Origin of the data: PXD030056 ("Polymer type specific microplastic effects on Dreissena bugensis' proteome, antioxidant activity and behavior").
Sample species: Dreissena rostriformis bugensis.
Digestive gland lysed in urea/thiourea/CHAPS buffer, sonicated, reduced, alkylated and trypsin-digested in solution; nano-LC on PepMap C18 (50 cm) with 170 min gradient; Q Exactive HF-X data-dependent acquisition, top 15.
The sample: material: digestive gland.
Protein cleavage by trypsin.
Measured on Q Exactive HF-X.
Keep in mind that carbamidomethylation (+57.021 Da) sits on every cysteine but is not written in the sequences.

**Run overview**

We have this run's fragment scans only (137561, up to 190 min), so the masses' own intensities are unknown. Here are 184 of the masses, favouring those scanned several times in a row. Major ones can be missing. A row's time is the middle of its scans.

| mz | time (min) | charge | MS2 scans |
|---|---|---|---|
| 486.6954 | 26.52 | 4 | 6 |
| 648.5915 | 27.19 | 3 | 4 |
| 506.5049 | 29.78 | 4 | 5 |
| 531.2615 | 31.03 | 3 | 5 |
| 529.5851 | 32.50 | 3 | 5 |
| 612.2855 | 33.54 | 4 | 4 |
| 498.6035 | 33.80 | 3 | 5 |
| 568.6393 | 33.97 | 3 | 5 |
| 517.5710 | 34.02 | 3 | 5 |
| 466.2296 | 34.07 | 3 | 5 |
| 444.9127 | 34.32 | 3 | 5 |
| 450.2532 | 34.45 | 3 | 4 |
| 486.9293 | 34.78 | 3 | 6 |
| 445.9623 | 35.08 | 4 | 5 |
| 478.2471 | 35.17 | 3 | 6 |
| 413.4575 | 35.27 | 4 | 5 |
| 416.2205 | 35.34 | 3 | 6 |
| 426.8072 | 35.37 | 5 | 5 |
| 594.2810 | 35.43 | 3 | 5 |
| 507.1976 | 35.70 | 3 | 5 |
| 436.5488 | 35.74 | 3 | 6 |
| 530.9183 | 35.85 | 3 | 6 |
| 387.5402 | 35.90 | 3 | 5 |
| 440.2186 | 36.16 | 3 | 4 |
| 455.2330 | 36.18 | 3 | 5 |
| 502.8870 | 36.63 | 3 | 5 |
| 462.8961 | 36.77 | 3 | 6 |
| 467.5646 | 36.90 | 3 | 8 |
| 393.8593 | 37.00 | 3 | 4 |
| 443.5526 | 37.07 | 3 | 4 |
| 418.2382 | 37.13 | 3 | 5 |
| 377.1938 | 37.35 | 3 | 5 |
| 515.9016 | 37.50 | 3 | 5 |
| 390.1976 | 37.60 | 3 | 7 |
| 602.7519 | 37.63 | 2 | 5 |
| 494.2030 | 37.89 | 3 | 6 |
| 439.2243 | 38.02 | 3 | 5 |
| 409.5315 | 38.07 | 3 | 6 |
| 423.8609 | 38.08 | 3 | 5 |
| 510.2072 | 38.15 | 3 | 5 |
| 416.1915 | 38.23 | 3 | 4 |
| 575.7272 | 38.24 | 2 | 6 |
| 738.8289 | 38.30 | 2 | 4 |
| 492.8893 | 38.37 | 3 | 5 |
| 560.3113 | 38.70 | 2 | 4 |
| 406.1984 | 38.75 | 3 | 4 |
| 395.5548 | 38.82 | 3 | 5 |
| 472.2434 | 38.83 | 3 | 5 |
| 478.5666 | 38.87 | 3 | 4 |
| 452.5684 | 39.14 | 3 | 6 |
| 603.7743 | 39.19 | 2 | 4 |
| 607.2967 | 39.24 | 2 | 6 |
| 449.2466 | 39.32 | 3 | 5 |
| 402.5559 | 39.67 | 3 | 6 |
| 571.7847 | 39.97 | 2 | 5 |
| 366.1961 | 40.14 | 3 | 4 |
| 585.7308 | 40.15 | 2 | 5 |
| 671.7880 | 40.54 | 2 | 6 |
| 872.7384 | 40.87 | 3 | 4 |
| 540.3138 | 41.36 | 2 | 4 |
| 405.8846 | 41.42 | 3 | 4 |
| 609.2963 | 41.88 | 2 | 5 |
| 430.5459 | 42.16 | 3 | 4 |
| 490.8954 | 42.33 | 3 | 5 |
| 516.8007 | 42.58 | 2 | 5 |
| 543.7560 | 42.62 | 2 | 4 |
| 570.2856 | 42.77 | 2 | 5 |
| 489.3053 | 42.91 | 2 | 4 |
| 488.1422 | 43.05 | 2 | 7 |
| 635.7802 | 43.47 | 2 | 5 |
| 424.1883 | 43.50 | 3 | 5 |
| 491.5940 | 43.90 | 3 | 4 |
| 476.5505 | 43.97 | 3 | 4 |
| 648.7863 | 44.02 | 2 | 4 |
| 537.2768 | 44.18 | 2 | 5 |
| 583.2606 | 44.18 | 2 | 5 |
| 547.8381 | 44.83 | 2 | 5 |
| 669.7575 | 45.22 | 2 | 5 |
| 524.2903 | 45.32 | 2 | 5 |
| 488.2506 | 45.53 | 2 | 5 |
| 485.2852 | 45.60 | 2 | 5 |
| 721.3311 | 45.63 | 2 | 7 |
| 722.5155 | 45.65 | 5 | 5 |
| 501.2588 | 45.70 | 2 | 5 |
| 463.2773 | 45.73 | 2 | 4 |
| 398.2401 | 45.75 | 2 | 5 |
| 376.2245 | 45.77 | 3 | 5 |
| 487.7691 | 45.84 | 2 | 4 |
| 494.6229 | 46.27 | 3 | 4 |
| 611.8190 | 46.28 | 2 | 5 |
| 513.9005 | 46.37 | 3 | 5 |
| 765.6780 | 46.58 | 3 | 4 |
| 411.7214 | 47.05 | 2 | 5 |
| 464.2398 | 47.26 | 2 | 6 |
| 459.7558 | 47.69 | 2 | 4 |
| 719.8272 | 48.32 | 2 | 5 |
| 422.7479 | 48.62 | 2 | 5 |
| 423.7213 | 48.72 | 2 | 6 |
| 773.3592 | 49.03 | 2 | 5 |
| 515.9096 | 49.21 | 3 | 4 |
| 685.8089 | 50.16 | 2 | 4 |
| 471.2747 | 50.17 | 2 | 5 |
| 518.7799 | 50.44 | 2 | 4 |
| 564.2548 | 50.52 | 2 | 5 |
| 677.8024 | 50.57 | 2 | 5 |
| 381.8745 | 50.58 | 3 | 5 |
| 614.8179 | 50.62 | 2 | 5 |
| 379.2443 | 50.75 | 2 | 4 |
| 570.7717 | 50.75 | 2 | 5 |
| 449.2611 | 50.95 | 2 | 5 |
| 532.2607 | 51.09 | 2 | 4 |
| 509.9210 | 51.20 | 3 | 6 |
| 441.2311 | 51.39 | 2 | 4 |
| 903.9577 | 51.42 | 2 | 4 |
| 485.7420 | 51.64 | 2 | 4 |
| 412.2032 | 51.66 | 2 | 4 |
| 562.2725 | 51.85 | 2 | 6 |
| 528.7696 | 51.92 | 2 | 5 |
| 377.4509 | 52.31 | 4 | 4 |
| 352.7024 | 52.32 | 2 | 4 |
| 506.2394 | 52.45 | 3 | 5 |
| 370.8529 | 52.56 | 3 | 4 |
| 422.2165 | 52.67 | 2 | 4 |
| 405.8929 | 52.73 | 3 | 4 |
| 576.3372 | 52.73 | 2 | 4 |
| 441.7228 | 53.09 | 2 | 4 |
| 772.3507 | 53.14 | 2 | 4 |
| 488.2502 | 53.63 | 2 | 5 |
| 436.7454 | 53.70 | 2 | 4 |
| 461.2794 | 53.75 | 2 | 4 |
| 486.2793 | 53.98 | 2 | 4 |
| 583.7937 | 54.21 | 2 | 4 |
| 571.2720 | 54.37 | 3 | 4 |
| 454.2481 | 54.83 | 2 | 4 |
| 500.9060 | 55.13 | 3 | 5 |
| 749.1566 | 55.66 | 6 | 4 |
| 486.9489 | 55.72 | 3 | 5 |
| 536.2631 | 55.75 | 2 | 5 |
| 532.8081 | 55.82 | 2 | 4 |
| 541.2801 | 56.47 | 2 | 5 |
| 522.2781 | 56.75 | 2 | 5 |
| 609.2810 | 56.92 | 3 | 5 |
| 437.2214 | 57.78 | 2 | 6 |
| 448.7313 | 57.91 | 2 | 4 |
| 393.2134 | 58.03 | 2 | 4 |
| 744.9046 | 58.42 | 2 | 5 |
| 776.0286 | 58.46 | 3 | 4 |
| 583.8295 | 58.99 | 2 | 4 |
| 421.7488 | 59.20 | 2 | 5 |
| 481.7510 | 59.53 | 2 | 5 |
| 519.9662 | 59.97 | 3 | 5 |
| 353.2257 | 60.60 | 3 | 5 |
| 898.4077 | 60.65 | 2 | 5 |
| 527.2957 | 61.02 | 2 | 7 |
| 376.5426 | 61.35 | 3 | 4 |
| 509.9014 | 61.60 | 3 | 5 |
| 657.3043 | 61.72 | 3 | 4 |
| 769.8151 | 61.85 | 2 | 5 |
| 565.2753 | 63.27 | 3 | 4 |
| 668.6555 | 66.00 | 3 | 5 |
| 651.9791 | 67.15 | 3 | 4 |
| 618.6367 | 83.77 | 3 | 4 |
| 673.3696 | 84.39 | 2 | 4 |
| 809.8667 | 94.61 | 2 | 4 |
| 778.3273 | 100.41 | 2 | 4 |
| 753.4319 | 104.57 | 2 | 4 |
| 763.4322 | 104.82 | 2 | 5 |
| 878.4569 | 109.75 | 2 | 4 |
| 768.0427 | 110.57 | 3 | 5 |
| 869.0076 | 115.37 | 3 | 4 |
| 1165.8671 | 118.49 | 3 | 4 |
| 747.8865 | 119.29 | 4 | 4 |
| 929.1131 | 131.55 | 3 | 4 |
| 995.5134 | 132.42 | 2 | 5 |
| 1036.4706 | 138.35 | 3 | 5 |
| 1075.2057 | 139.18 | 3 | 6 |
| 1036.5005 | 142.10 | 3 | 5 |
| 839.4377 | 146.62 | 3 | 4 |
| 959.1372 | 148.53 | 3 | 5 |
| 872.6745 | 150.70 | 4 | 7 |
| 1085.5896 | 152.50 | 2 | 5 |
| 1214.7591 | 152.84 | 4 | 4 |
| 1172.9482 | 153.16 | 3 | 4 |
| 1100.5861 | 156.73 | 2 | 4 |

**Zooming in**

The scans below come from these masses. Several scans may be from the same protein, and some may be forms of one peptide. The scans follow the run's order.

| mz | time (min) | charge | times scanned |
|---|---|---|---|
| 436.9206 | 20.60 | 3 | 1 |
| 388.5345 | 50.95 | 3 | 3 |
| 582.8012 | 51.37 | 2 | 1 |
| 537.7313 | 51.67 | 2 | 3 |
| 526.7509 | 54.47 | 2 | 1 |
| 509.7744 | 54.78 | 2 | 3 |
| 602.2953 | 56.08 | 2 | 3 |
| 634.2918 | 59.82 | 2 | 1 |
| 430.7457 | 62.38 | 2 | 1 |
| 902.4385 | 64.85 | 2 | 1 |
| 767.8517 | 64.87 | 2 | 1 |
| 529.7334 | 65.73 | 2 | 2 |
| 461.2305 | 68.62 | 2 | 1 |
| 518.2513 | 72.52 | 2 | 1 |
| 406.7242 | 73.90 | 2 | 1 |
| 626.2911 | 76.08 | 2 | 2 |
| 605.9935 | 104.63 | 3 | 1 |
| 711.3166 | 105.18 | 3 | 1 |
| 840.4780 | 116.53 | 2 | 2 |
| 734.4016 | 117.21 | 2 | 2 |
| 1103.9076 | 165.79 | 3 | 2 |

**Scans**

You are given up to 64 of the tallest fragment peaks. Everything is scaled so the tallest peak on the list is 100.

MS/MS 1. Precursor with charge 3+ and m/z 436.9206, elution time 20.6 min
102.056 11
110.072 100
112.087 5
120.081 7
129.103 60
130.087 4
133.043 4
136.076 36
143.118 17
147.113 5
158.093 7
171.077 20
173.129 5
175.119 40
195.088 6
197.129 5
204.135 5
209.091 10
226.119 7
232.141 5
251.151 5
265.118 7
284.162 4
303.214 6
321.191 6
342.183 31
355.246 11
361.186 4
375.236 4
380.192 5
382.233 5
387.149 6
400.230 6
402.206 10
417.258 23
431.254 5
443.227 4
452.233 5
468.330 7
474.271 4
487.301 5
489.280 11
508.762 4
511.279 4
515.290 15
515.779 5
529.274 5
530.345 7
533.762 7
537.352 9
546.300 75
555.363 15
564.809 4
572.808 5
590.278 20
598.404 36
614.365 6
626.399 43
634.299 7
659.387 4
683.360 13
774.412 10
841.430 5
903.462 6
Shortlist:
- RVVISAHGNSLR (99%)
From: Phosphoglycerate mutase (DPMN_164016, A0A9D4ESX3, Dreissena polymorpha)
Annotated peaks: [(110.07, "immonium H"), (112.09, "immonium R-NH3"), (158.09, "y1-NH3"), (175.12, "y1"), (195.09, "int HG"), (342.18, "y6²⁺"), (355.25, "b3"), (375.24, "y3"), (382.23, "b7²⁺"), (468.33, "b4"), (489.28, "y4"), (511.28, "b10²⁺"), (529.27, "y5-NH3"), (537.35, "b5-H2O"), (546.30, "y5"), (555.36, "b5"), (598.40, "a6"), (626.40, "b6"), (683.36, "y6"), (841.43, "y8")]
Apparently also in the isolation window: NKYEDEINKR/3 at m/z 436.89, with y2 303.21, y3 417.26, y4 530.35, y5 659.39, y6 774.41

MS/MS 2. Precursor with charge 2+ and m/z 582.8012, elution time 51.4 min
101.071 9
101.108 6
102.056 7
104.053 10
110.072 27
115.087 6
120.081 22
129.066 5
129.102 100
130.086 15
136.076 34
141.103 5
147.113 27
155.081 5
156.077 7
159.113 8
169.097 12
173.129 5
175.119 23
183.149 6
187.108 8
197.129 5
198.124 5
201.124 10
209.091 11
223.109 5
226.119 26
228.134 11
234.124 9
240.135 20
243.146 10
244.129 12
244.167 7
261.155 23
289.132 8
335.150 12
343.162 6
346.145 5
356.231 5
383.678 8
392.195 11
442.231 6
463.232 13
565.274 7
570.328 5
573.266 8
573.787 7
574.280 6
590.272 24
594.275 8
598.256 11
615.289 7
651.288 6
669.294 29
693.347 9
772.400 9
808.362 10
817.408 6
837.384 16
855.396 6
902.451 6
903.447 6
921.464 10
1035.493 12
Shortlist:
- KNLDVMAMNK isolated at M+1 (99%)
From: Beta-hexosaminidase (DPMN_038219, A0A9D4MGN2, Dreissena polymorpha)
Annotated peaks: [(101.11, "a1"), (104.05, "immonium M"), (129.10, "y1-H2O"), (130.09, "y1-NH3"), (147.11, "y1"), (226.12, "b2-NH3"), (243.15, "b2"), (244.13, "y2-NH3"), (261.16, "y2"), (289.13, "y5-NH3²⁺"), (343.16, "int NLD"), (346.15, "int DVM"), (356.23, "b3"), (392.20, "y3"), (442.23, "int NLDV"), (463.23, "y4"), (570.33, "b5"), (573.79, "prec-NH3²⁺"), (594.28, "y5"), (693.35, "y6"), (772.40, "b7"), (808.36, "y7"), (903.45, "b8"), (921.46, "y8"), (1035.49, "y9")]

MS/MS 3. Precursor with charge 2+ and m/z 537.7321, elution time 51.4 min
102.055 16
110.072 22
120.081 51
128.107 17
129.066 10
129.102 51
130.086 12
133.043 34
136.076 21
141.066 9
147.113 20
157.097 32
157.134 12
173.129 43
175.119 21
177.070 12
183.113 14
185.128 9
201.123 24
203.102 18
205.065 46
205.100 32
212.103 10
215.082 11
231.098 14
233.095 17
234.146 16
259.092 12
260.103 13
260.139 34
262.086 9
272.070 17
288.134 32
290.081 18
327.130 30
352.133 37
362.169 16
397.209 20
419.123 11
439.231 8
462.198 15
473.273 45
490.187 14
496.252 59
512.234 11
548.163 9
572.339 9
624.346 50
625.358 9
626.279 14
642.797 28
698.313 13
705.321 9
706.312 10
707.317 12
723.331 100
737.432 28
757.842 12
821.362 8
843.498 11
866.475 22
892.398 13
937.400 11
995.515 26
Shortlist:
- M[Oxidation]GFPNDYSK (99%)
From: Beta-hexosaminidase (DPMN_038219, A0A9D4MGN2, Dreissena polymorpha)
Annotated peaks: [(120.08, "immonium F"), (129.10, "y1-H2O"), (130.09, "y1-NH3"), (136.08, "immonium Y"), (141.07, "b2-CH4SO"), (147.11, "y1"), (177.07, "a2"), (205.07, "b2"), (234.15, "y2"), (288.13, "b3-CH4SO"), (327.13, "int PND"), (352.13, "b3"), (362.17, "y6²⁺"), (397.21, "y3"), (512.23, "y4"), (626.28, "y5"), (705.32, "y6-H2O"), (706.31, "y6-NH3"), (723.33, "y6")]
Apparently also in the isolation window: VTECEEEIKGYTR/3 at m/z 538.59, with y1 175.12, b2 201.12, y3 439.23, y4 496.25, y5 624.35, y6 737.43, y7 866.48, y8 995.52

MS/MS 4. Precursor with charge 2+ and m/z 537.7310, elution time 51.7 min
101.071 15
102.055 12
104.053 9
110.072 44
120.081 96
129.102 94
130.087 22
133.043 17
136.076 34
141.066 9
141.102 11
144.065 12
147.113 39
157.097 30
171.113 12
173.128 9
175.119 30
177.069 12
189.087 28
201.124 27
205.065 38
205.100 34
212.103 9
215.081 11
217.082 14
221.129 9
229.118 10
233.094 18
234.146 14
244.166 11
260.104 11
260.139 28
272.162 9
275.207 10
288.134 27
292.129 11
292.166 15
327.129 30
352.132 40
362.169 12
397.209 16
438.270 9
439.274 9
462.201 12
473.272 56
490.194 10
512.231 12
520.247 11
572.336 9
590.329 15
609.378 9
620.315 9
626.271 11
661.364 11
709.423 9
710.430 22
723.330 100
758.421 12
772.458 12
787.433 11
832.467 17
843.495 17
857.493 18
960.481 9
Same precursor as scan 3 and at about the same time. The peaks in common include scan 3's b3, y1, y2, y3, y4, y5, y6 and y6²⁺.
Shortlist:
- M[Oxidation]GFPNDYSK (99%)
From: Beta-hexosaminidase (DPMN_038219, A0A9D4MGN2, Dreissena polymorpha)
Annotated peaks: [(104.05, "immonium M"), (120.08, "immonium F"), (129.10, "y1-H2O"), (130.09, "y1-NH3"), (136.08, "immonium Y"), (141.07, "b2-CH4SO"), (147.11, "y1"), (177.07, "a2"), (205.07, "b2"), (234.15, "y2"), (288.13, "b3-CH4SO"), (327.13, "int PND"), (352.13, "b3"), (362.17, "y6²⁺"), (397.21, "y3"), (490.19, "int PNDY"), (512.23, "y4"), (626.27, "y5"), (723.33, "y6")]

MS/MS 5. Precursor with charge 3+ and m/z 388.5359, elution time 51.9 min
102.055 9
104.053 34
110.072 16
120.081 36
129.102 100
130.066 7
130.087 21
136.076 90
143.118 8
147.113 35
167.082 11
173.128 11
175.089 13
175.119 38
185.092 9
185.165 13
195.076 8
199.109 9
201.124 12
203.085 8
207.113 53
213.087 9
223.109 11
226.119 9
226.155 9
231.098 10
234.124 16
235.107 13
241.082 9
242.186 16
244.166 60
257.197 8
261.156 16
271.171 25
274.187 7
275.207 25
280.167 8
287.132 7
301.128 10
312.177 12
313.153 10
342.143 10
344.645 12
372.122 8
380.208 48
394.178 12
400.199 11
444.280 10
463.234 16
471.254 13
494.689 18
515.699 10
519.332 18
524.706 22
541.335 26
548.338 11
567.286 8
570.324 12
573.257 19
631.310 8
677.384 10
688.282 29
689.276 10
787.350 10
Shortlist:
- KNLDVMAMNK (90%)
From: Beta-hexosaminidase (DPMN_038219, A0A9D4MGN2, Dreissena polymorpha)
Annotated peaks: [(104.05, "immonium M"), (129.10, "y1-H2O"), (130.09, "y1-NH3"), (147.11, "y1"), (226.12, "b2-NH3"), (261.16, "y2"), (463.23, "y4"), (471.25, "b4"), (570.32, "b5")]

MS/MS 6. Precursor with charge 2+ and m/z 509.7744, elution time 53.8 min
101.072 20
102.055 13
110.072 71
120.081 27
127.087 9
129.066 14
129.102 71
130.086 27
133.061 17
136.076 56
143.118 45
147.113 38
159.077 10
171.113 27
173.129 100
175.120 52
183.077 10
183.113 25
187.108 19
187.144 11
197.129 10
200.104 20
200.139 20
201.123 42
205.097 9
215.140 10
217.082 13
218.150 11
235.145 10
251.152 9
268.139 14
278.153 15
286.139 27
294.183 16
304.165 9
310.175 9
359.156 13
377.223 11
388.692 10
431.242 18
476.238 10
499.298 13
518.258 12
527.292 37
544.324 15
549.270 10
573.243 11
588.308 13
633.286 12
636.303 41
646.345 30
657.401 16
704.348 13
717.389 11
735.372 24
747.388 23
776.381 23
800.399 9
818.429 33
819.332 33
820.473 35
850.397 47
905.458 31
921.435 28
Shortlist:
- LSATGLEEAK (99%)
From: Phosphoglycerate mutase (DPMN_164016, A0A9D4ESX3, Dreissena polymorpha)
Annotated peaks: [(102.06, "immonium E"), (129.10, "y1-H2O"), (130.09, "y1-NH3"), (147.11, "y1"), (173.13, "a2"), (183.11, "b2-H2O"), (200.14, "y2-H2O"), (201.12, "b2"), (218.15, "y2"), (476.24, "y4"), (646.35, "y6"), (747.39, "y7"), (818.43, "y8"), (905.46, "y9")]

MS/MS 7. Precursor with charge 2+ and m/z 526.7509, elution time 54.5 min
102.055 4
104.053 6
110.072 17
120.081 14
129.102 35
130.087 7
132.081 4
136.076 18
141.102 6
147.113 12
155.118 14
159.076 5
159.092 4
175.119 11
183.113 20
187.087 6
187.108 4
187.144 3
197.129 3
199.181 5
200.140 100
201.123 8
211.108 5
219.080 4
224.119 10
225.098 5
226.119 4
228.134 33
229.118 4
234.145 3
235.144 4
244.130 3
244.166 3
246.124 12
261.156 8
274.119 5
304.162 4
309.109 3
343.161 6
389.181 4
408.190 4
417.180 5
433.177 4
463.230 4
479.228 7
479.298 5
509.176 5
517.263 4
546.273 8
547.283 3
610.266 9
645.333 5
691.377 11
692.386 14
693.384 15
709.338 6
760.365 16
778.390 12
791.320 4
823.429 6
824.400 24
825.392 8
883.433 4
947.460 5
Shortlist:
- NLDVMAM[Oxidation]NK isolated at M+1 (95%)
From: Beta-hexosaminidase (DPMN_038219, A0A9D4MGN2, Dreissena polymorpha)
Annotated peaks: [(104.05, "immonium M"), (129.10, "y1-H2O"), (130.09, "y1-NH3"), (147.11, "y1"), (200.14, "a2"), (211.11, "b2-NH3"), (228.13, "b2"), (244.13, "y2-NH3"), (261.16, "y2"), (343.16, "b3"), (408.19, "y3"), (417.18, "int DVMA"), (479.23, "y4"), (546.27, "y5-CH4SO"), (610.27, "y5"), (709.34, "y6"), (760.37, "y7-CH4SO")]

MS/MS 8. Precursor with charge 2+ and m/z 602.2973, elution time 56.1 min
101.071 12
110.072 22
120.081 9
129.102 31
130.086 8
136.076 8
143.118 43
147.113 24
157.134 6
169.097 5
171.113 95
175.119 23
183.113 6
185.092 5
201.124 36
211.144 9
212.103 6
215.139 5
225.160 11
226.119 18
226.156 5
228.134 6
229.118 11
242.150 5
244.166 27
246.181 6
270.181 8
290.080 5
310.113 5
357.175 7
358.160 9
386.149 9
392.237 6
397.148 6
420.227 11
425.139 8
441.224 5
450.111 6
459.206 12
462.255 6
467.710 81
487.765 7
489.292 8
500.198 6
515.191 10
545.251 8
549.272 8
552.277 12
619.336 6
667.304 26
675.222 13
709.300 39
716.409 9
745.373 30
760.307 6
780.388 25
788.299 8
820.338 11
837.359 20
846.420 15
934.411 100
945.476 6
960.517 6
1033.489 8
Shortlist:
- AVVPQCECLK (99%)
From: Phosphoglycerate mutase (DPMN_164016, A0A9D4ESX3, Dreissena polymorpha)
Annotated peaks: [(101.07, "immonium Q"), (129.10, "y1-H2O"), (130.09, "y1-NH3"), (143.12, "a2"), (147.11, "y1"), (171.11, "b2"), (226.12, "int PQ"), (270.18, "b3"), (290.08, "int CE"), (386.15, "int PQC"), (420.23, "y3"), (450.11, "int CEC"), (467.71, "y7²⁺"), (515.19, "int PQCE"), (549.27, "y4"), (675.22, "int PQCEC"), (709.30, "y5"), (820.34, "y6-NH3"), (837.36, "y6"), (934.41, "y7"), (1033.49, "y8")]

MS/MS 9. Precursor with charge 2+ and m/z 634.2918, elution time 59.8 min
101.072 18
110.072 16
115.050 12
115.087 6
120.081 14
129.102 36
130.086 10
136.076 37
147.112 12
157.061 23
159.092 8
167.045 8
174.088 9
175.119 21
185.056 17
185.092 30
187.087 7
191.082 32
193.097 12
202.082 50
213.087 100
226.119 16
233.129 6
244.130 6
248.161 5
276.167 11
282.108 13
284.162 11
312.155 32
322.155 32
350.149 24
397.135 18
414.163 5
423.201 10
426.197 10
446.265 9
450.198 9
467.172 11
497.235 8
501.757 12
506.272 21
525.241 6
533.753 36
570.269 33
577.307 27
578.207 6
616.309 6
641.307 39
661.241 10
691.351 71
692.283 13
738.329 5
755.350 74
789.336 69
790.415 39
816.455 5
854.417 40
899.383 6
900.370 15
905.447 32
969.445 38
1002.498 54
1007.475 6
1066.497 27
Shortlist:
- SNPDVNAFM[Oxidation]TR (99%)
From: Beta-hexosaminidase (DPMN_038219, A0A9D4MGN2, Dreissena polymorpha)
Annotated peaks: [(120.08, "immonium F"), (174.09, "a2"), (175.12, "y1"), (185.06, "b2-NH3"), (202.08, "b2"), (276.17, "y2"), (282.11, "b3-NH3"), (312.16, "y5-H2O²⁺"), (397.14, "b4-NH3"), (414.16, "b4"), (423.20, "y3"), (426.20, "int NPDV"), (497.24, "int PDVNA"), (501.76, "y9-CH4SO²⁺"), (506.27, "y4-CH4SO"), (525.24, "y9-NH3²⁺"), (533.75, "y9²⁺"), (570.27, "y4"), (577.31, "y5-CH4SO"), (641.31, "y5"), (691.35, "y6-CH4SO"), (738.33, "y6-NH3"), (755.35, "y6"), (854.42, "y7"), (905.45, "y8-CH4SO"), (969.45, "y8"), (1002.50, "y9-CH4SO"), (1066.50, "y9")]

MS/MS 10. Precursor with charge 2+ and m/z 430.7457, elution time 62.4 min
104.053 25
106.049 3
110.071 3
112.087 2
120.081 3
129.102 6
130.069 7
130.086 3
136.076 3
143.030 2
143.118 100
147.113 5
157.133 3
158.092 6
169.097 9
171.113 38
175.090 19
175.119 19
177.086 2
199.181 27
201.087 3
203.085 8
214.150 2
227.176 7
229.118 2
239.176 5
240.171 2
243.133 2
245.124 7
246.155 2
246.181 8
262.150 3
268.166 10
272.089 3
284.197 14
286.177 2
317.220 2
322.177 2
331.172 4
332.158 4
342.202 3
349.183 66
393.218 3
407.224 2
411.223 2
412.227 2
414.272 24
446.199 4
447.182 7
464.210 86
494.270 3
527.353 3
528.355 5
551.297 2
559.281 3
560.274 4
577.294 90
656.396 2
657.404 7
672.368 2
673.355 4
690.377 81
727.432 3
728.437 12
Shortlist:
- GILLDSSR (99%)
From: Beta-hexosaminidase (DPMN_038219, A0A9D4MGN2, Dreissena polymorpha)
Annotated peaks: [(112.09, "immonium R-NH3"), (143.12, "a2"), (158.09, "y1-NH3"), (171.11, "b2"), (175.12, "y1"), (199.18, "int IL-CO"), (227.18, "int IL"), (229.12, "int LD"), (245.12, "y2-NH3"), (262.15, "y2"), (284.20, "b3"), (331.17, "y3-H2O"), (332.16, "y3-NH3"), (342.20, "int LLD"), (349.18, "y3"), (446.20, "y4-H2O"), (447.18, "y4-NH3"), (464.21, "y4"), (559.28, "y5-H2O"), (577.29, "y5"), (672.37, "y6-H2O"), (673.36, "y6-NH3"), (690.38, "y6")]
Apparently also in the isolation window: MAEIPAVK/2 at m/z 429.74, with y1 147.11, b2 203.09, y2 246.18, y3 317.22, y4 414.27, y5 527.35, y6 656.40, y7 727.43

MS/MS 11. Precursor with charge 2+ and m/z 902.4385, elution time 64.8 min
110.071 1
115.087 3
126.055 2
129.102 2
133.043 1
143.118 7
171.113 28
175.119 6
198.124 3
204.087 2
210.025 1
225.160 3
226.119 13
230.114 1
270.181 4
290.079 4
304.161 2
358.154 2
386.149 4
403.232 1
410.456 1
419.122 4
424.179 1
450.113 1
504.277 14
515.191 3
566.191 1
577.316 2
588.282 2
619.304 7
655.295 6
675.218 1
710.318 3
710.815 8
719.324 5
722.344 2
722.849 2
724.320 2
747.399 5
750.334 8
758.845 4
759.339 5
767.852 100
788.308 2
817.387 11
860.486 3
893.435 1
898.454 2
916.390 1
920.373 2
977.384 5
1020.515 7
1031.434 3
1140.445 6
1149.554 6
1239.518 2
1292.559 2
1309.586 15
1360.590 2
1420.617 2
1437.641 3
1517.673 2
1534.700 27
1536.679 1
Against scan 8, the neutral mass is about 600.28 Da heavier. The peaks in common include scan 8's b2 and b3. Shifted by that mass: scan 8's y1 to 747.40 (y6 here), y3 to 1020.52 (y8 here), y4 to 1149.55 (y9 here), y5 to 1309.59 (y10 here), y6 to 1437.64 (y11 here).
Shortlist:
- AVVPQCECLKDTVER (99%)
From: Phosphoglycerate mutase (DPMN_164016, A0A9D4ESX3, Dreissena polymorpha)
Annotated peaks: [(133.04, "immonium C(cam)"), (143.12, "a2"), (171.11, "b2"), (175.12, "y1"), (198.12, "int PQ-CO"), (226.12, "int PQ"), (270.18, "b3"), (290.08, "int CE"), (304.16, "y2"), (386.15, "int PQC"), (403.23, "y3"), (450.11, "int CEC"), (504.28, "y4"), (515.19, "int PQCE"), (619.30, "y5"), (655.30, "y10²⁺"), (675.22, "int PQCEC"), (710.32, "y11-H2O²⁺"), (710.82, "y11-NH3²⁺"), (719.32, "y11²⁺"), (747.40, "y6"), (758.85, "y12-H2O²⁺"), (759.34, "y12-NH3²⁺"), (767.85, "y12²⁺"), (788.31, "int PQCECL"), (817.39, "y13²⁺"), (860.49, "y7"), (893.44, "prec-H2O²⁺"), (1020.52, "y8"), (1149.55, "y9"), (1292.56, "y10-NH3"), (1309.59, "y10"), (1420.62, "y11-NH3"), (1437.64, "y11"), (1517.67, "y12-NH3"), (1534.70, "y12")]

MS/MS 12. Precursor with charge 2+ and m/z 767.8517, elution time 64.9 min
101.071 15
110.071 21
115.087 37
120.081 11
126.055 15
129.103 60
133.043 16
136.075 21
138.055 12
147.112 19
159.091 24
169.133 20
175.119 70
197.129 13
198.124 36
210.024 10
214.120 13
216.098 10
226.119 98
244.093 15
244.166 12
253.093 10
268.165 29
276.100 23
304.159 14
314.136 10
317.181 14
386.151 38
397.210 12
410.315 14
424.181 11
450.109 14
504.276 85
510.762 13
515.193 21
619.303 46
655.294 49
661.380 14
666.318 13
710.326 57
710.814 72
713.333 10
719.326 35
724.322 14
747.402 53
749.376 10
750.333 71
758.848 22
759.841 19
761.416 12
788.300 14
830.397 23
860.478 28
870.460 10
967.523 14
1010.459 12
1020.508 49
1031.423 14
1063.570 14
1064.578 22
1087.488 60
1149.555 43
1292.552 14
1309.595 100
Against scan 11, this peptide measures about 269.17 Da lighter. Recurring here: scan 11's y5, y6, y7, y8, y9, y10, y10²⁺ and y11²⁺.
Shortlist:
- PQCECLKDTVER (99%)
From: Phosphoglycerate mutase (DPMN_164016, A0A9D4ESX3, Dreissena polymorpha)
Annotated peaks: [(101.07, "immonium Q"), (133.04, "immonium C(cam)"), (175.12, "y1"), (198.12, "a2"), (226.12, "b2"), (304.16, "y2"), (386.15, "b3"), (450.11, "int CEC"), (504.28, "y4"), (510.76, "y8²⁺"), (515.19, "b4"), (619.30, "y5"), (655.29, "y10²⁺"), (710.33, "y11-H2O²⁺"), (710.81, "y11-NH3²⁺"), (719.33, "y11²⁺"), (747.40, "y6"), (758.85, "prec-H2O²⁺"), (788.30, "b6"), (860.48, "y7"), (1020.51, "y8"), (1031.42, "b8"), (1149.56, "y9"), (1292.55, "y10-NH3"), (1309.60, "y10")]

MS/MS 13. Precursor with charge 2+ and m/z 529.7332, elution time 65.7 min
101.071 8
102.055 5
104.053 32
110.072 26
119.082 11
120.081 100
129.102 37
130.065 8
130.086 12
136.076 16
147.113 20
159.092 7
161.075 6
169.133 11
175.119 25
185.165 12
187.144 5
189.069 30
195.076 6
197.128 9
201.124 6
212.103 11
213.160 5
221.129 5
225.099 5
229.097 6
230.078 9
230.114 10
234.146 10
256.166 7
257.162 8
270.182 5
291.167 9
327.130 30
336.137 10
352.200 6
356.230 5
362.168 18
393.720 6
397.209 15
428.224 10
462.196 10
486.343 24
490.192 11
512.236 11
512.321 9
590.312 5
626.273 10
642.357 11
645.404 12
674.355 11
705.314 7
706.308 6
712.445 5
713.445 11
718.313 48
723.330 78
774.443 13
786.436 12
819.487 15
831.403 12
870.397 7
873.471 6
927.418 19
Relative to scan 4, the neutral mass is about 16.00 Da lighter. The peaks in common include that scan's y1, y2, y3, y4, y5, y6 and y6²⁺. Shifted by that mass: scan 4's b2 to 189.07, b3 to 336.14.
Shortlist:
- MGFPNDYSK (99%)
From: Beta-hexosaminidase (DPMN_038219, A0A9D4MGN2, Dreissena polymorpha)
Annotated peaks: [(104.05, "immonium M"), (120.08, "immonium F"), (129.10, "y1-H2O"), (130.09, "y1-NH3"), (136.08, "immonium Y"), (147.11, "y1"), (161.08, "a2"), (189.07, "b2"), (212.10, "int PN"), (230.08, "int ND"), (234.15, "y2"), (327.13, "int PND"), (336.14, "b3"), (362.17, "y6²⁺"), (397.21, "y3"), (490.19, "int PNDY"), (512.24, "y4"), (626.27, "y5"), (705.31, "y6-H2O"), (706.31, "y6-NH3"), (723.33, "y6"), (870.40, "y7"), (927.42, "y8")]

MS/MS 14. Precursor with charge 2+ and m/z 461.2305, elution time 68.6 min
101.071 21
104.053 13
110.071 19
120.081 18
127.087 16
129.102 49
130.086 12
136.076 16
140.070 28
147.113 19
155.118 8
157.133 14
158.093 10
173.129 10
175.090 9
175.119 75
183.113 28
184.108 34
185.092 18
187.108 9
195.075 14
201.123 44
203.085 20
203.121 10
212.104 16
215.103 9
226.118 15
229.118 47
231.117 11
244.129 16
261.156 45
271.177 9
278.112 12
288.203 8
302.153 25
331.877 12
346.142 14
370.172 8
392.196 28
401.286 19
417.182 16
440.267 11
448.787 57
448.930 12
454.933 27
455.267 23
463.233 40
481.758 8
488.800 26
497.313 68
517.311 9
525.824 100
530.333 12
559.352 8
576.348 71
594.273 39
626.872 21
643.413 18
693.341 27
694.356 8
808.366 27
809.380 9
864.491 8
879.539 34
Relative to scan 5, the neutral mass is about 242.14 Da lighter. Recurring here: scan 5's y1, y2 and y4. Shifted by that mass: scan 5's b4 to 229.12 (b2 here).
Shortlist:
- LDVMAMNK (99%)
From: Beta-hexosaminidase (DPMN_038219, A0A9D4MGN2, Dreissena polymorpha)
Annotated peaks: [(104.05, "immonium M"), (129.10, "y1-H2O"), (130.09, "y1-NH3"), (147.11, "y1"), (201.12, "a2"), (229.12, "b2"), (244.13, "y2-NH3"), (261.16, "y2"), (302.15, "int VMA"), (346.14, "int DVM"), (392.20, "y3"), (417.18, "int DVMA"), (463.23, "y4"), (594.27, "y5"), (693.34, "y6"), (808.37, "y7")]

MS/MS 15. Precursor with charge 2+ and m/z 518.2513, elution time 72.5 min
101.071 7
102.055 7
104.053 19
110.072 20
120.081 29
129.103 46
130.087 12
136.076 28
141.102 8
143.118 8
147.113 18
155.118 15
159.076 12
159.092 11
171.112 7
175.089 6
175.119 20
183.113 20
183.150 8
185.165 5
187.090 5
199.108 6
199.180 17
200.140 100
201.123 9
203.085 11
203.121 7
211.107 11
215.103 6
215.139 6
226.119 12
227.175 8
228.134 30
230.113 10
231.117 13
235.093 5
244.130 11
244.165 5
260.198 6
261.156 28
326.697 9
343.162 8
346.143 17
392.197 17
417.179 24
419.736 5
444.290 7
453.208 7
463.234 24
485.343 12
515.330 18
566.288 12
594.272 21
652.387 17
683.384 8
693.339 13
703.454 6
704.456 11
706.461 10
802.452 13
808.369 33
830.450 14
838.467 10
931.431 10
Compared with scan 14, the neutral mass is about 114.04 Da heavier. The peaks in common include that scan's y1, y2, y3, y4, y5, y6 and y7. Shifted by that mass: scan 14's b2 to 343.16 (b3 here).
Shortlist:
- NLDVMAMNK (99%)
From: Beta-hexosaminidase (DPMN_038219, A0A9D4MGN2, Dreissena polymorpha)
Annotated peaks: [(104.05, "immonium M"), (129.10, "y1-H2O"), (130.09, "y1-NH3"), (147.11, "y1"), (200.14, "a2"), (211.11, "b2-NH3"), (228.13, "b2"), (244.13, "y2-NH3"), (261.16, "y2"), (343.16, "b3"), (346.14, "int DVM"), (392.20, "y3"), (417.18, "int DVMA"), (463.23, "y4"), (594.27, "y5"), (693.34, "y6"), (808.37, "y7")]

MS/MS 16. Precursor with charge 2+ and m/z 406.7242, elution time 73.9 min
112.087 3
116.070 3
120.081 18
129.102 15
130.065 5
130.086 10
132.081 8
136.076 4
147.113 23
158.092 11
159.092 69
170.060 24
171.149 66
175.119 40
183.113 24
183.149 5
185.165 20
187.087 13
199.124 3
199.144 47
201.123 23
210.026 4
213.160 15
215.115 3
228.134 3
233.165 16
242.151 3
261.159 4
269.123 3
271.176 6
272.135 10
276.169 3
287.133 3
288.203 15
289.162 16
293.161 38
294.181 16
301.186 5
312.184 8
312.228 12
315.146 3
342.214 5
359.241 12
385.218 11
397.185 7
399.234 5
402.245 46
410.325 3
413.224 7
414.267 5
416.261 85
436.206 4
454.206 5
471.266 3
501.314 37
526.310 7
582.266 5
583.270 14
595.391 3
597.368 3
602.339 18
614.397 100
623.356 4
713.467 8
Shortlist:
- [Gln->pyro-Glu]-QVWGALR (99%)
From: Beta-hexosaminidase (DPMN_038219, A0A9D4MGN2, Dreissena polymorpha)
Annotated peaks: [(112.09, "immonium R-NH3"), (158.09, "y1-NH3"), (159.09, "immonium W"), (175.12, "y1"), (183.11, "a2"), (242.15, "int GAL"), (271.18, "y2-NH3"), (288.20, "y2"), (293.16, "y5-NH3²⁺"), (315.15, "int WGA"), (342.21, "y3-NH3"), (359.24, "y3"), (397.19, "b3"), (399.23, "y4-NH3"), (416.26, "y4"), (454.21, "b4"), (602.34, "y5")]

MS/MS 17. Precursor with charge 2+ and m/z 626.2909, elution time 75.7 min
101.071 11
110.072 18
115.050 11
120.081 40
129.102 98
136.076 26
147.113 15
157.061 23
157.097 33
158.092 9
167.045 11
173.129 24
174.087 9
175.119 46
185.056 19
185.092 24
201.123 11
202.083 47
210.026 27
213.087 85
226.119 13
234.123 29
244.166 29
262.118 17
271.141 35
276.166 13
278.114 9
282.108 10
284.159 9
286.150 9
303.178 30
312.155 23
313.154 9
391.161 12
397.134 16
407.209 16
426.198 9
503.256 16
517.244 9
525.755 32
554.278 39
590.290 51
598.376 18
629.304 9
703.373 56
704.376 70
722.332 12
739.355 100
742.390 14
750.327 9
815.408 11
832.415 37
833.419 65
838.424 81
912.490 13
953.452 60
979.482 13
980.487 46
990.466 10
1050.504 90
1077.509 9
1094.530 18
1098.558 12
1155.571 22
Relative to scan 9, the neutral mass is about 16.00 Da lighter. Recurring here: that scan's b2, y1 and y2. Shifted by that mass: scan 9's y3 to 407.21, y4 to 554.28, y6 to 739.36, y7 to 838.42, y8 to 953.45.
Shortlist:
- SNPDVNAFMTR (99%)
From: Beta-hexosaminidase (DPMN_038219, A0A9D4MGN2, Dreissena polymorpha)
Annotated peaks: [(120.08, "immonium F"), (158.09, "y1-NH3"), (174.09, "a2"), (175.12, "y1"), (185.06, "b2-NH3"), (202.08, "b2"), (271.14, "a3"), (276.17, "y2"), (282.11, "b3-NH3"), (312.16, "int PDV"), (397.13, "b4-NH3"), (407.21, "y3"), (426.20, "int NPDV"), (517.24, "y9-NH3²⁺"), (525.76, "y9²⁺"), (554.28, "y4"), (722.33, "y6-NH3"), (739.36, "y6"), (838.42, "y7"), (953.45, "y8"), (1050.50, "y9")]

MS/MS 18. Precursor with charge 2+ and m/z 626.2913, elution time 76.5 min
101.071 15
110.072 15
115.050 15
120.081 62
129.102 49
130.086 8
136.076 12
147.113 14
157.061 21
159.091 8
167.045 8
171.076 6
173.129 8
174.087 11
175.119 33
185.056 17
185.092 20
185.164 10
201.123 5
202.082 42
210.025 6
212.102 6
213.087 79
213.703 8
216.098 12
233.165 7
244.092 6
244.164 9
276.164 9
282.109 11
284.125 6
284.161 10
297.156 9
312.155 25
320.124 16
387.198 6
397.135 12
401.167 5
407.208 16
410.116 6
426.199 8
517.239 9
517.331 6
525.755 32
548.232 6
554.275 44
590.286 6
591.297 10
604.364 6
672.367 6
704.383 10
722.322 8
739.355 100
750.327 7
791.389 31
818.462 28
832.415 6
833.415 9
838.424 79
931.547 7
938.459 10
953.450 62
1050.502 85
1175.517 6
Same precursor as scan 17. Recurring here: that scan's y2, y3, y4, y6, y7, y8, y9 and y9²⁺.
Shortlist:
- SNPDVNAFMTR (99%)
From: Beta-hexosaminidase (DPMN_038219, A0A9D4MGN2, Dreissena polymorpha)
Annotated peaks: [(120.08, "immonium F"), (174.09, "a2"), (175.12, "y1"), (185.06, "b2-NH3"), (185.09, "int PD-CO"), (202.08, "b2"), (212.10, "int NP"), (213.09, "int PD"), (276.16, "y2"), (282.11, "b3-NH3"), (312.16, "int PDV"), (397.14, "b4-NH3"), (407.21, "y3"), (426.20, "int NPDV"), (517.24, "y9-NH3²⁺"), (525.76, "y9²⁺"), (554.28, "y4"), (722.32, "y6-NH3"), (739.36, "y6"), (838.42, "y7"), (953.45, "y8"), (1050.50, "y9")]

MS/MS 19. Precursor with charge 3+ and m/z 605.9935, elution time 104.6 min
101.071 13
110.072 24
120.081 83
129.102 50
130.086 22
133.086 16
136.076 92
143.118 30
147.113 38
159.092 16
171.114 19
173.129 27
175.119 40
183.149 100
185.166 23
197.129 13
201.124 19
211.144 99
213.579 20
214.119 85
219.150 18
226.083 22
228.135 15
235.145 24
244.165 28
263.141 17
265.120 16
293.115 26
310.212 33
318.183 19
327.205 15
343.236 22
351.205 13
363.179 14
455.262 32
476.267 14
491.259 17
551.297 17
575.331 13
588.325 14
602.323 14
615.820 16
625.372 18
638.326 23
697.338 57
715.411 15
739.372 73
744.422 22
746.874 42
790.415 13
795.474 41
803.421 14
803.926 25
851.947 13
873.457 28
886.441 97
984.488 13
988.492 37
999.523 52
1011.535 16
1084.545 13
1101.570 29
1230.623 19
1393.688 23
Shortlist:
- IPLVYELDENMRPVK (99%)
From: Phosphoglycerate mutase (DPMN_164016, A0A9D4ESX3, Dreissena polymorpha)
Annotated peaks: [(129.10, "y1-H2O"), (130.09, "y1-NH3"), (136.08, "immonium Y"), (147.11, "y1"), (183.15, "a2"), (211.14, "b2"), (310.21, "int PLV"), (343.24, "y3"), (551.30, "y9²⁺"), (602.32, "int PLVYE"), (615.82, "y10²⁺"), (697.34, "y11²⁺"), (715.41, "b6"), (744.42, "y6"), (746.87, "y12²⁺"), (803.42, "y13²⁺"), (803.93, "y13²⁺ isotope"), (851.95, "y14²⁺"), (873.46, "y7"), (988.49, "y8"), (1084.55, "y9-NH3"), (1101.57, "y9"), (1230.62, "y10"), (1393.69, "y11")]

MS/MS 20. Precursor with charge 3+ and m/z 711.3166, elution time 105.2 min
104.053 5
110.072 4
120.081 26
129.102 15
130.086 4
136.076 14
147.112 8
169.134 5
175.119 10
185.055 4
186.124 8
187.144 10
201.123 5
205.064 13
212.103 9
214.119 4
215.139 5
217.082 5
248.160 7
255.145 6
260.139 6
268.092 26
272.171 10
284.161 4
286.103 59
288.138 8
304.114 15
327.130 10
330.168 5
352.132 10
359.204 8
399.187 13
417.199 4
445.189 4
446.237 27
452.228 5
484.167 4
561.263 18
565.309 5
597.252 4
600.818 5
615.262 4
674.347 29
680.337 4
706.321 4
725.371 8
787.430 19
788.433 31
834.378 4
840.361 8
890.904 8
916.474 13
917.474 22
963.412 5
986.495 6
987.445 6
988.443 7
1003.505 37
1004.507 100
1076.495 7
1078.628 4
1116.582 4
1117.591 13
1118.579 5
Compared with scan 3, this peptide measures about 1057.48 Da heavier. The peaks in common include that scan's b2, b3 and y1. Shifted by that mass, divided by the ion's charge: scan 3's y6²⁺ to 890.90 (y14²⁺ here).
Shortlist:
- M[Oxidation]GFPNDYSKLEEYYMTK (90%)
From: Beta-hexosaminidase (DPMN_038219, A0A9D4MGN2, Dreissena polymorpha)
Annotated peaks: [(104.05, "immonium M"), (120.08, "immonium F"), (129.10, "y1-H2O"), (130.09, "y1-NH3"), (136.08, "immonium Y"), (147.11, "y1"), (205.06, "b2"), (248.16, "y2"), (352.13, "b3"), (890.90, "y14²⁺"), (963.41, "y7"), (1076.50, "y8")]

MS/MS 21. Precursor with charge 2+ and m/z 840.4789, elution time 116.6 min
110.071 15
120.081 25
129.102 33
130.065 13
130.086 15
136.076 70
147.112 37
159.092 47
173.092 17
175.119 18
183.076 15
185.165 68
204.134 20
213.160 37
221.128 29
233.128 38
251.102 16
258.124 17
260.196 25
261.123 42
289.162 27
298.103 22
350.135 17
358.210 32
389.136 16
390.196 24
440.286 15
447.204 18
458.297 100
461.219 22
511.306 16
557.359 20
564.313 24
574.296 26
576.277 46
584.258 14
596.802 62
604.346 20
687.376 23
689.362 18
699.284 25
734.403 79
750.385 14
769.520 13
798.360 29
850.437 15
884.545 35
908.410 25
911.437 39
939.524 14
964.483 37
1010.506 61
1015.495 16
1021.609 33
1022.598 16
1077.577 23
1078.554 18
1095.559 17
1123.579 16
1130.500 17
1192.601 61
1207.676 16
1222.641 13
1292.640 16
Shortlist:
- VLPYWHDVIVPTIK (99%)
From: Phosphoglycerate mutase (DPMN_164016, A0A9D4ESX3, Dreissena polymorpha)
Annotated peaks: [(110.07, "immonium H"), (129.10, "y1-H2O"), (130.09, "y1-NH3"), (136.08, "immonium Y"), (147.11, "y1"), (159.09, "immonium W"), (185.17, "a2"), (213.16, "b2"), (233.13, "int PY-CO"), (260.20, "y2"), (261.12, "int PY"), (440.29, "y4-H2O"), (447.20, "int PYW"), (458.30, "y4"), (511.31, "y9²⁺"), (557.36, "y5"), (584.26, "int PYWH"), (604.35, "y10²⁺"), (699.28, "int PYWHD"), (734.40, "y12²⁺"), (769.52, "y7"), (798.36, "int PYWHDV"), (884.55, "y8"), (911.44, "b7"), (1010.51, "b8"), (1021.61, "y9"), (1123.58, "b9"), (1207.68, "y10"), (1222.64, "b10")]

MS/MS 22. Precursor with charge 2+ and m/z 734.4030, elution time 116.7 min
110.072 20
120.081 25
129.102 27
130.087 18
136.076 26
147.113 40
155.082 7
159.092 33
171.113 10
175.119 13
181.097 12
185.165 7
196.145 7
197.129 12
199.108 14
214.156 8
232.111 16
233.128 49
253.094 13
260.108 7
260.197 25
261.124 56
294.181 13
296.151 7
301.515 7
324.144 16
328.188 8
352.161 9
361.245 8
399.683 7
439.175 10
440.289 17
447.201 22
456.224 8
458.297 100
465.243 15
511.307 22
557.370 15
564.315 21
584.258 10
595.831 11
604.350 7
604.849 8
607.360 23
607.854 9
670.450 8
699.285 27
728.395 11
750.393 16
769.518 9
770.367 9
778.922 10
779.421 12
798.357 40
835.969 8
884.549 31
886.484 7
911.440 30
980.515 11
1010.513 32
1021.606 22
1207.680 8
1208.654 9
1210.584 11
Against scan 21, the neutral mass is about 212.15 Da lighter. The peaks in common include scan 21's y4, y5, y7, y8, y9, y9²⁺, y10 and y10²⁺. Shifted by that mass: that scan's b7 to 699.29 (b5 here), b8 to 798.36 (b6 here), b9 to 911.44 (b7 here).
Shortlist:
- PYWHDVIVPTIK (99%)
From: Phosphoglycerate mutase (DPMN_164016, A0A9D4ESX3, Dreissena polymorpha)
Annotated peaks: [(110.07, "immonium H"), (129.10, "y1-H2O"), (130.09, "y1-NH3"), (136.08, "immonium Y"), (147.11, "y1"), (159.09, "immonium W"), (171.11, "int PT-CO"), (181.10, "int PT-H2O"), (197.13, "int VP"), (199.11, "int PT"), (233.13, "a2"), (253.09, "int HD"), (260.20, "y2"), (261.12, "b2"), (296.15, "int WH-CO"), (324.14, "int WH"), (328.19, "int DVI"), (352.16, "int HDV"), (361.25, "y3"), (399.68, "b6²⁺"), (439.18, "int WHD"), (440.29, "y4-H2O"), (447.20, "b3"), (456.22, "b7²⁺"), (458.30, "y4"), (465.24, "int HDVI"), (511.31, "y9²⁺"), (557.37, "y5"), (584.26, "b4"), (595.83, "y10-NH3²⁺"), (604.35, "y10²⁺"), (604.85, "y10²⁺ isotope"), (670.45, "y6"), (699.29, "b5"), (769.52, "y7"), (770.37, "a6"), (798.36, "b6"), (884.55, "y8"), (911.44, "b7"), (1010.51, "b8"), (1021.61, "y9"), (1207.68, "y10")]

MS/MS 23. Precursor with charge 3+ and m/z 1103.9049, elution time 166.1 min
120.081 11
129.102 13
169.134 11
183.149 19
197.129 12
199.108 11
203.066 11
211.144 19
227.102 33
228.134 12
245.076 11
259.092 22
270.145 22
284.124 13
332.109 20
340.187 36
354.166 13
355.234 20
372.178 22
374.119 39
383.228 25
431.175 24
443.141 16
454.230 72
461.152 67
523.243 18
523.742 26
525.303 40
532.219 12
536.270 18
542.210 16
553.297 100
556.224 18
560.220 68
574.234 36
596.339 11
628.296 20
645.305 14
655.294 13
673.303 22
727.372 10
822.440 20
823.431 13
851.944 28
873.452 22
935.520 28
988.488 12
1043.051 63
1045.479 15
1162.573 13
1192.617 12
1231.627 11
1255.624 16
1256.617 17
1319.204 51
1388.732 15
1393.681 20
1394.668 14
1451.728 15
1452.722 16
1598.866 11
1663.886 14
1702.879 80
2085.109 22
Against scan 19, this peptide measures about 1493.73 Da heavier. Recurring here: scan 19's y7, y8, y11 and y14²⁺.
Shortlist:
- VSDEEIPELNVPTAIPLVYELDENMRPVK (90%)
From: Phosphoglycerate mutase (DPMN_164016, A0A9D4ESX3, Dreissena polymorpha)
Annotated peaks: [(129.10, "y1-H2O"), (270.15, "int PTA"), (284.12, "b3-H2O"), (332.11, "int SDE"), (340.19, "int EIP"), (354.17, "int EEI-H2O"), (372.18, "int EEI"), (374.12, "int DEE"), (383.23, "int PTAI"), (431.18, "b4"), (454.23, "int PELN"), (461.15, "int SDEE"), (542.21, "b5-H2O"), (553.30, "int PELNV"), (560.22, "b5"), (645.31, "a6"), (655.29, "b6-H2O"), (673.30, "b6"), (851.94, "y14²⁺"), (873.45, "y7"), (988.49, "y8"), (1043.05, "y18²⁺"), (1319.20, "y23²⁺"), (1393.68, "y11"), (1702.88, "y14"), (2085.11, "y18")]

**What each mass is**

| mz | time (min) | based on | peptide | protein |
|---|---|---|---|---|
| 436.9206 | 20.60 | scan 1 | RVVISAHGNSLR | Phosphoglycerate mutase (A0A9D4ESX3) |
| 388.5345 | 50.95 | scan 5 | KNLDVMAMNK | Beta-hexosaminidase (A0A9D4MGN2) |
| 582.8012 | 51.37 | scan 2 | KNLDVMAMNK isolated at M+1 | Beta-hexosaminidase (A0A9D4MGN2) |
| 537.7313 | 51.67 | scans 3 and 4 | M[Oxidation]GFPNDYSK | Beta-hexosaminidase (A0A9D4MGN2) |
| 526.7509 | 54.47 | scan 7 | NLDVMAM[Oxidation]NK isolated at M+1 | Beta-hexosaminidase (A0A9D4MGN2) |
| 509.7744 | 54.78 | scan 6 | LSATGLEEAK | Phosphoglycerate mutase (A0A9D4ESX3) |
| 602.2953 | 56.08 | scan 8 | AVVPQCECLK | Phosphoglycerate mutase (A0A9D4ESX3) |
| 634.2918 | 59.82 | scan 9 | SNPDVNAFM[Oxidation]TR | Beta-hexosaminidase (A0A9D4MGN2) |
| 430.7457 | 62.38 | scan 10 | GILLDSSR | Beta-hexosaminidase (A0A9D4MGN2) |
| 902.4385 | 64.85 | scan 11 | AVVPQCECLKDTVER | Phosphoglycerate mutase (A0A9D4ESX3) |
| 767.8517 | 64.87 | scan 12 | PQCECLKDTVER | Phosphoglycerate mutase (A0A9D4ESX3) |
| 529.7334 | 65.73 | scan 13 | MGFPNDYSK | Beta-hexosaminidase (A0A9D4MGN2) |
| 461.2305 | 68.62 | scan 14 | LDVMAMNK | Beta-hexosaminidase (A0A9D4MGN2) |
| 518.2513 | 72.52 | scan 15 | NLDVMAMNK | Beta-hexosaminidase (A0A9D4MGN2) |
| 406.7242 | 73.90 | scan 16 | [Gln->pyro-Glu]-QVWGALR | Beta-hexosaminidase (A0A9D4MGN2) |
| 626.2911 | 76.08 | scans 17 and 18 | SNPDVNAFMTR | Beta-hexosaminidase (A0A9D4MGN2) |
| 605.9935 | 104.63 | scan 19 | IPLVYELDENMRPVK | Phosphoglycerate mutase (A0A9D4ESX3) |
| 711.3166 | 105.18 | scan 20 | M[Oxidation]GFPNDYSKLEEYYMTK | Beta-hexosaminidase (A0A9D4MGN2) |
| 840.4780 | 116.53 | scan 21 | VLPYWHDVIVPTIK | Phosphoglycerate mutase (A0A9D4ESX3) |
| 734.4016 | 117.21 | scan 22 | PYWHDVIVPTIK | Phosphoglycerate mutase (A0A9D4ESX3) |
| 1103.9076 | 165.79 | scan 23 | VSDEEIPELNVPTAIPLVYELDENMRPVK | Phosphoglycerate mutase (A0A9D4ESX3) |

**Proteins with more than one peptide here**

- Scans 1, 6, 8, 11, 12, 19, 21, 22 and 23: 9 peptides of Phosphoglycerate mutase (DPMN_164016, A0A9D4ESX3, Dreissena polymorpha). These scans cover residues 31-40, 147-175, 179-190 and 199-227 of its 251 residues.
- Scans 2, 3, 4, 5, 7, 9, 10, 13, 14, 15, 16, 17, 18 and 20: 8 peptides of Beta-hexosaminidase (DPMN_038219, A0A9D4MGN2, Dreissena polymorpha). These scans cover residues 165-171, 205-212, 222-231 and 364-391 of its 559 residues.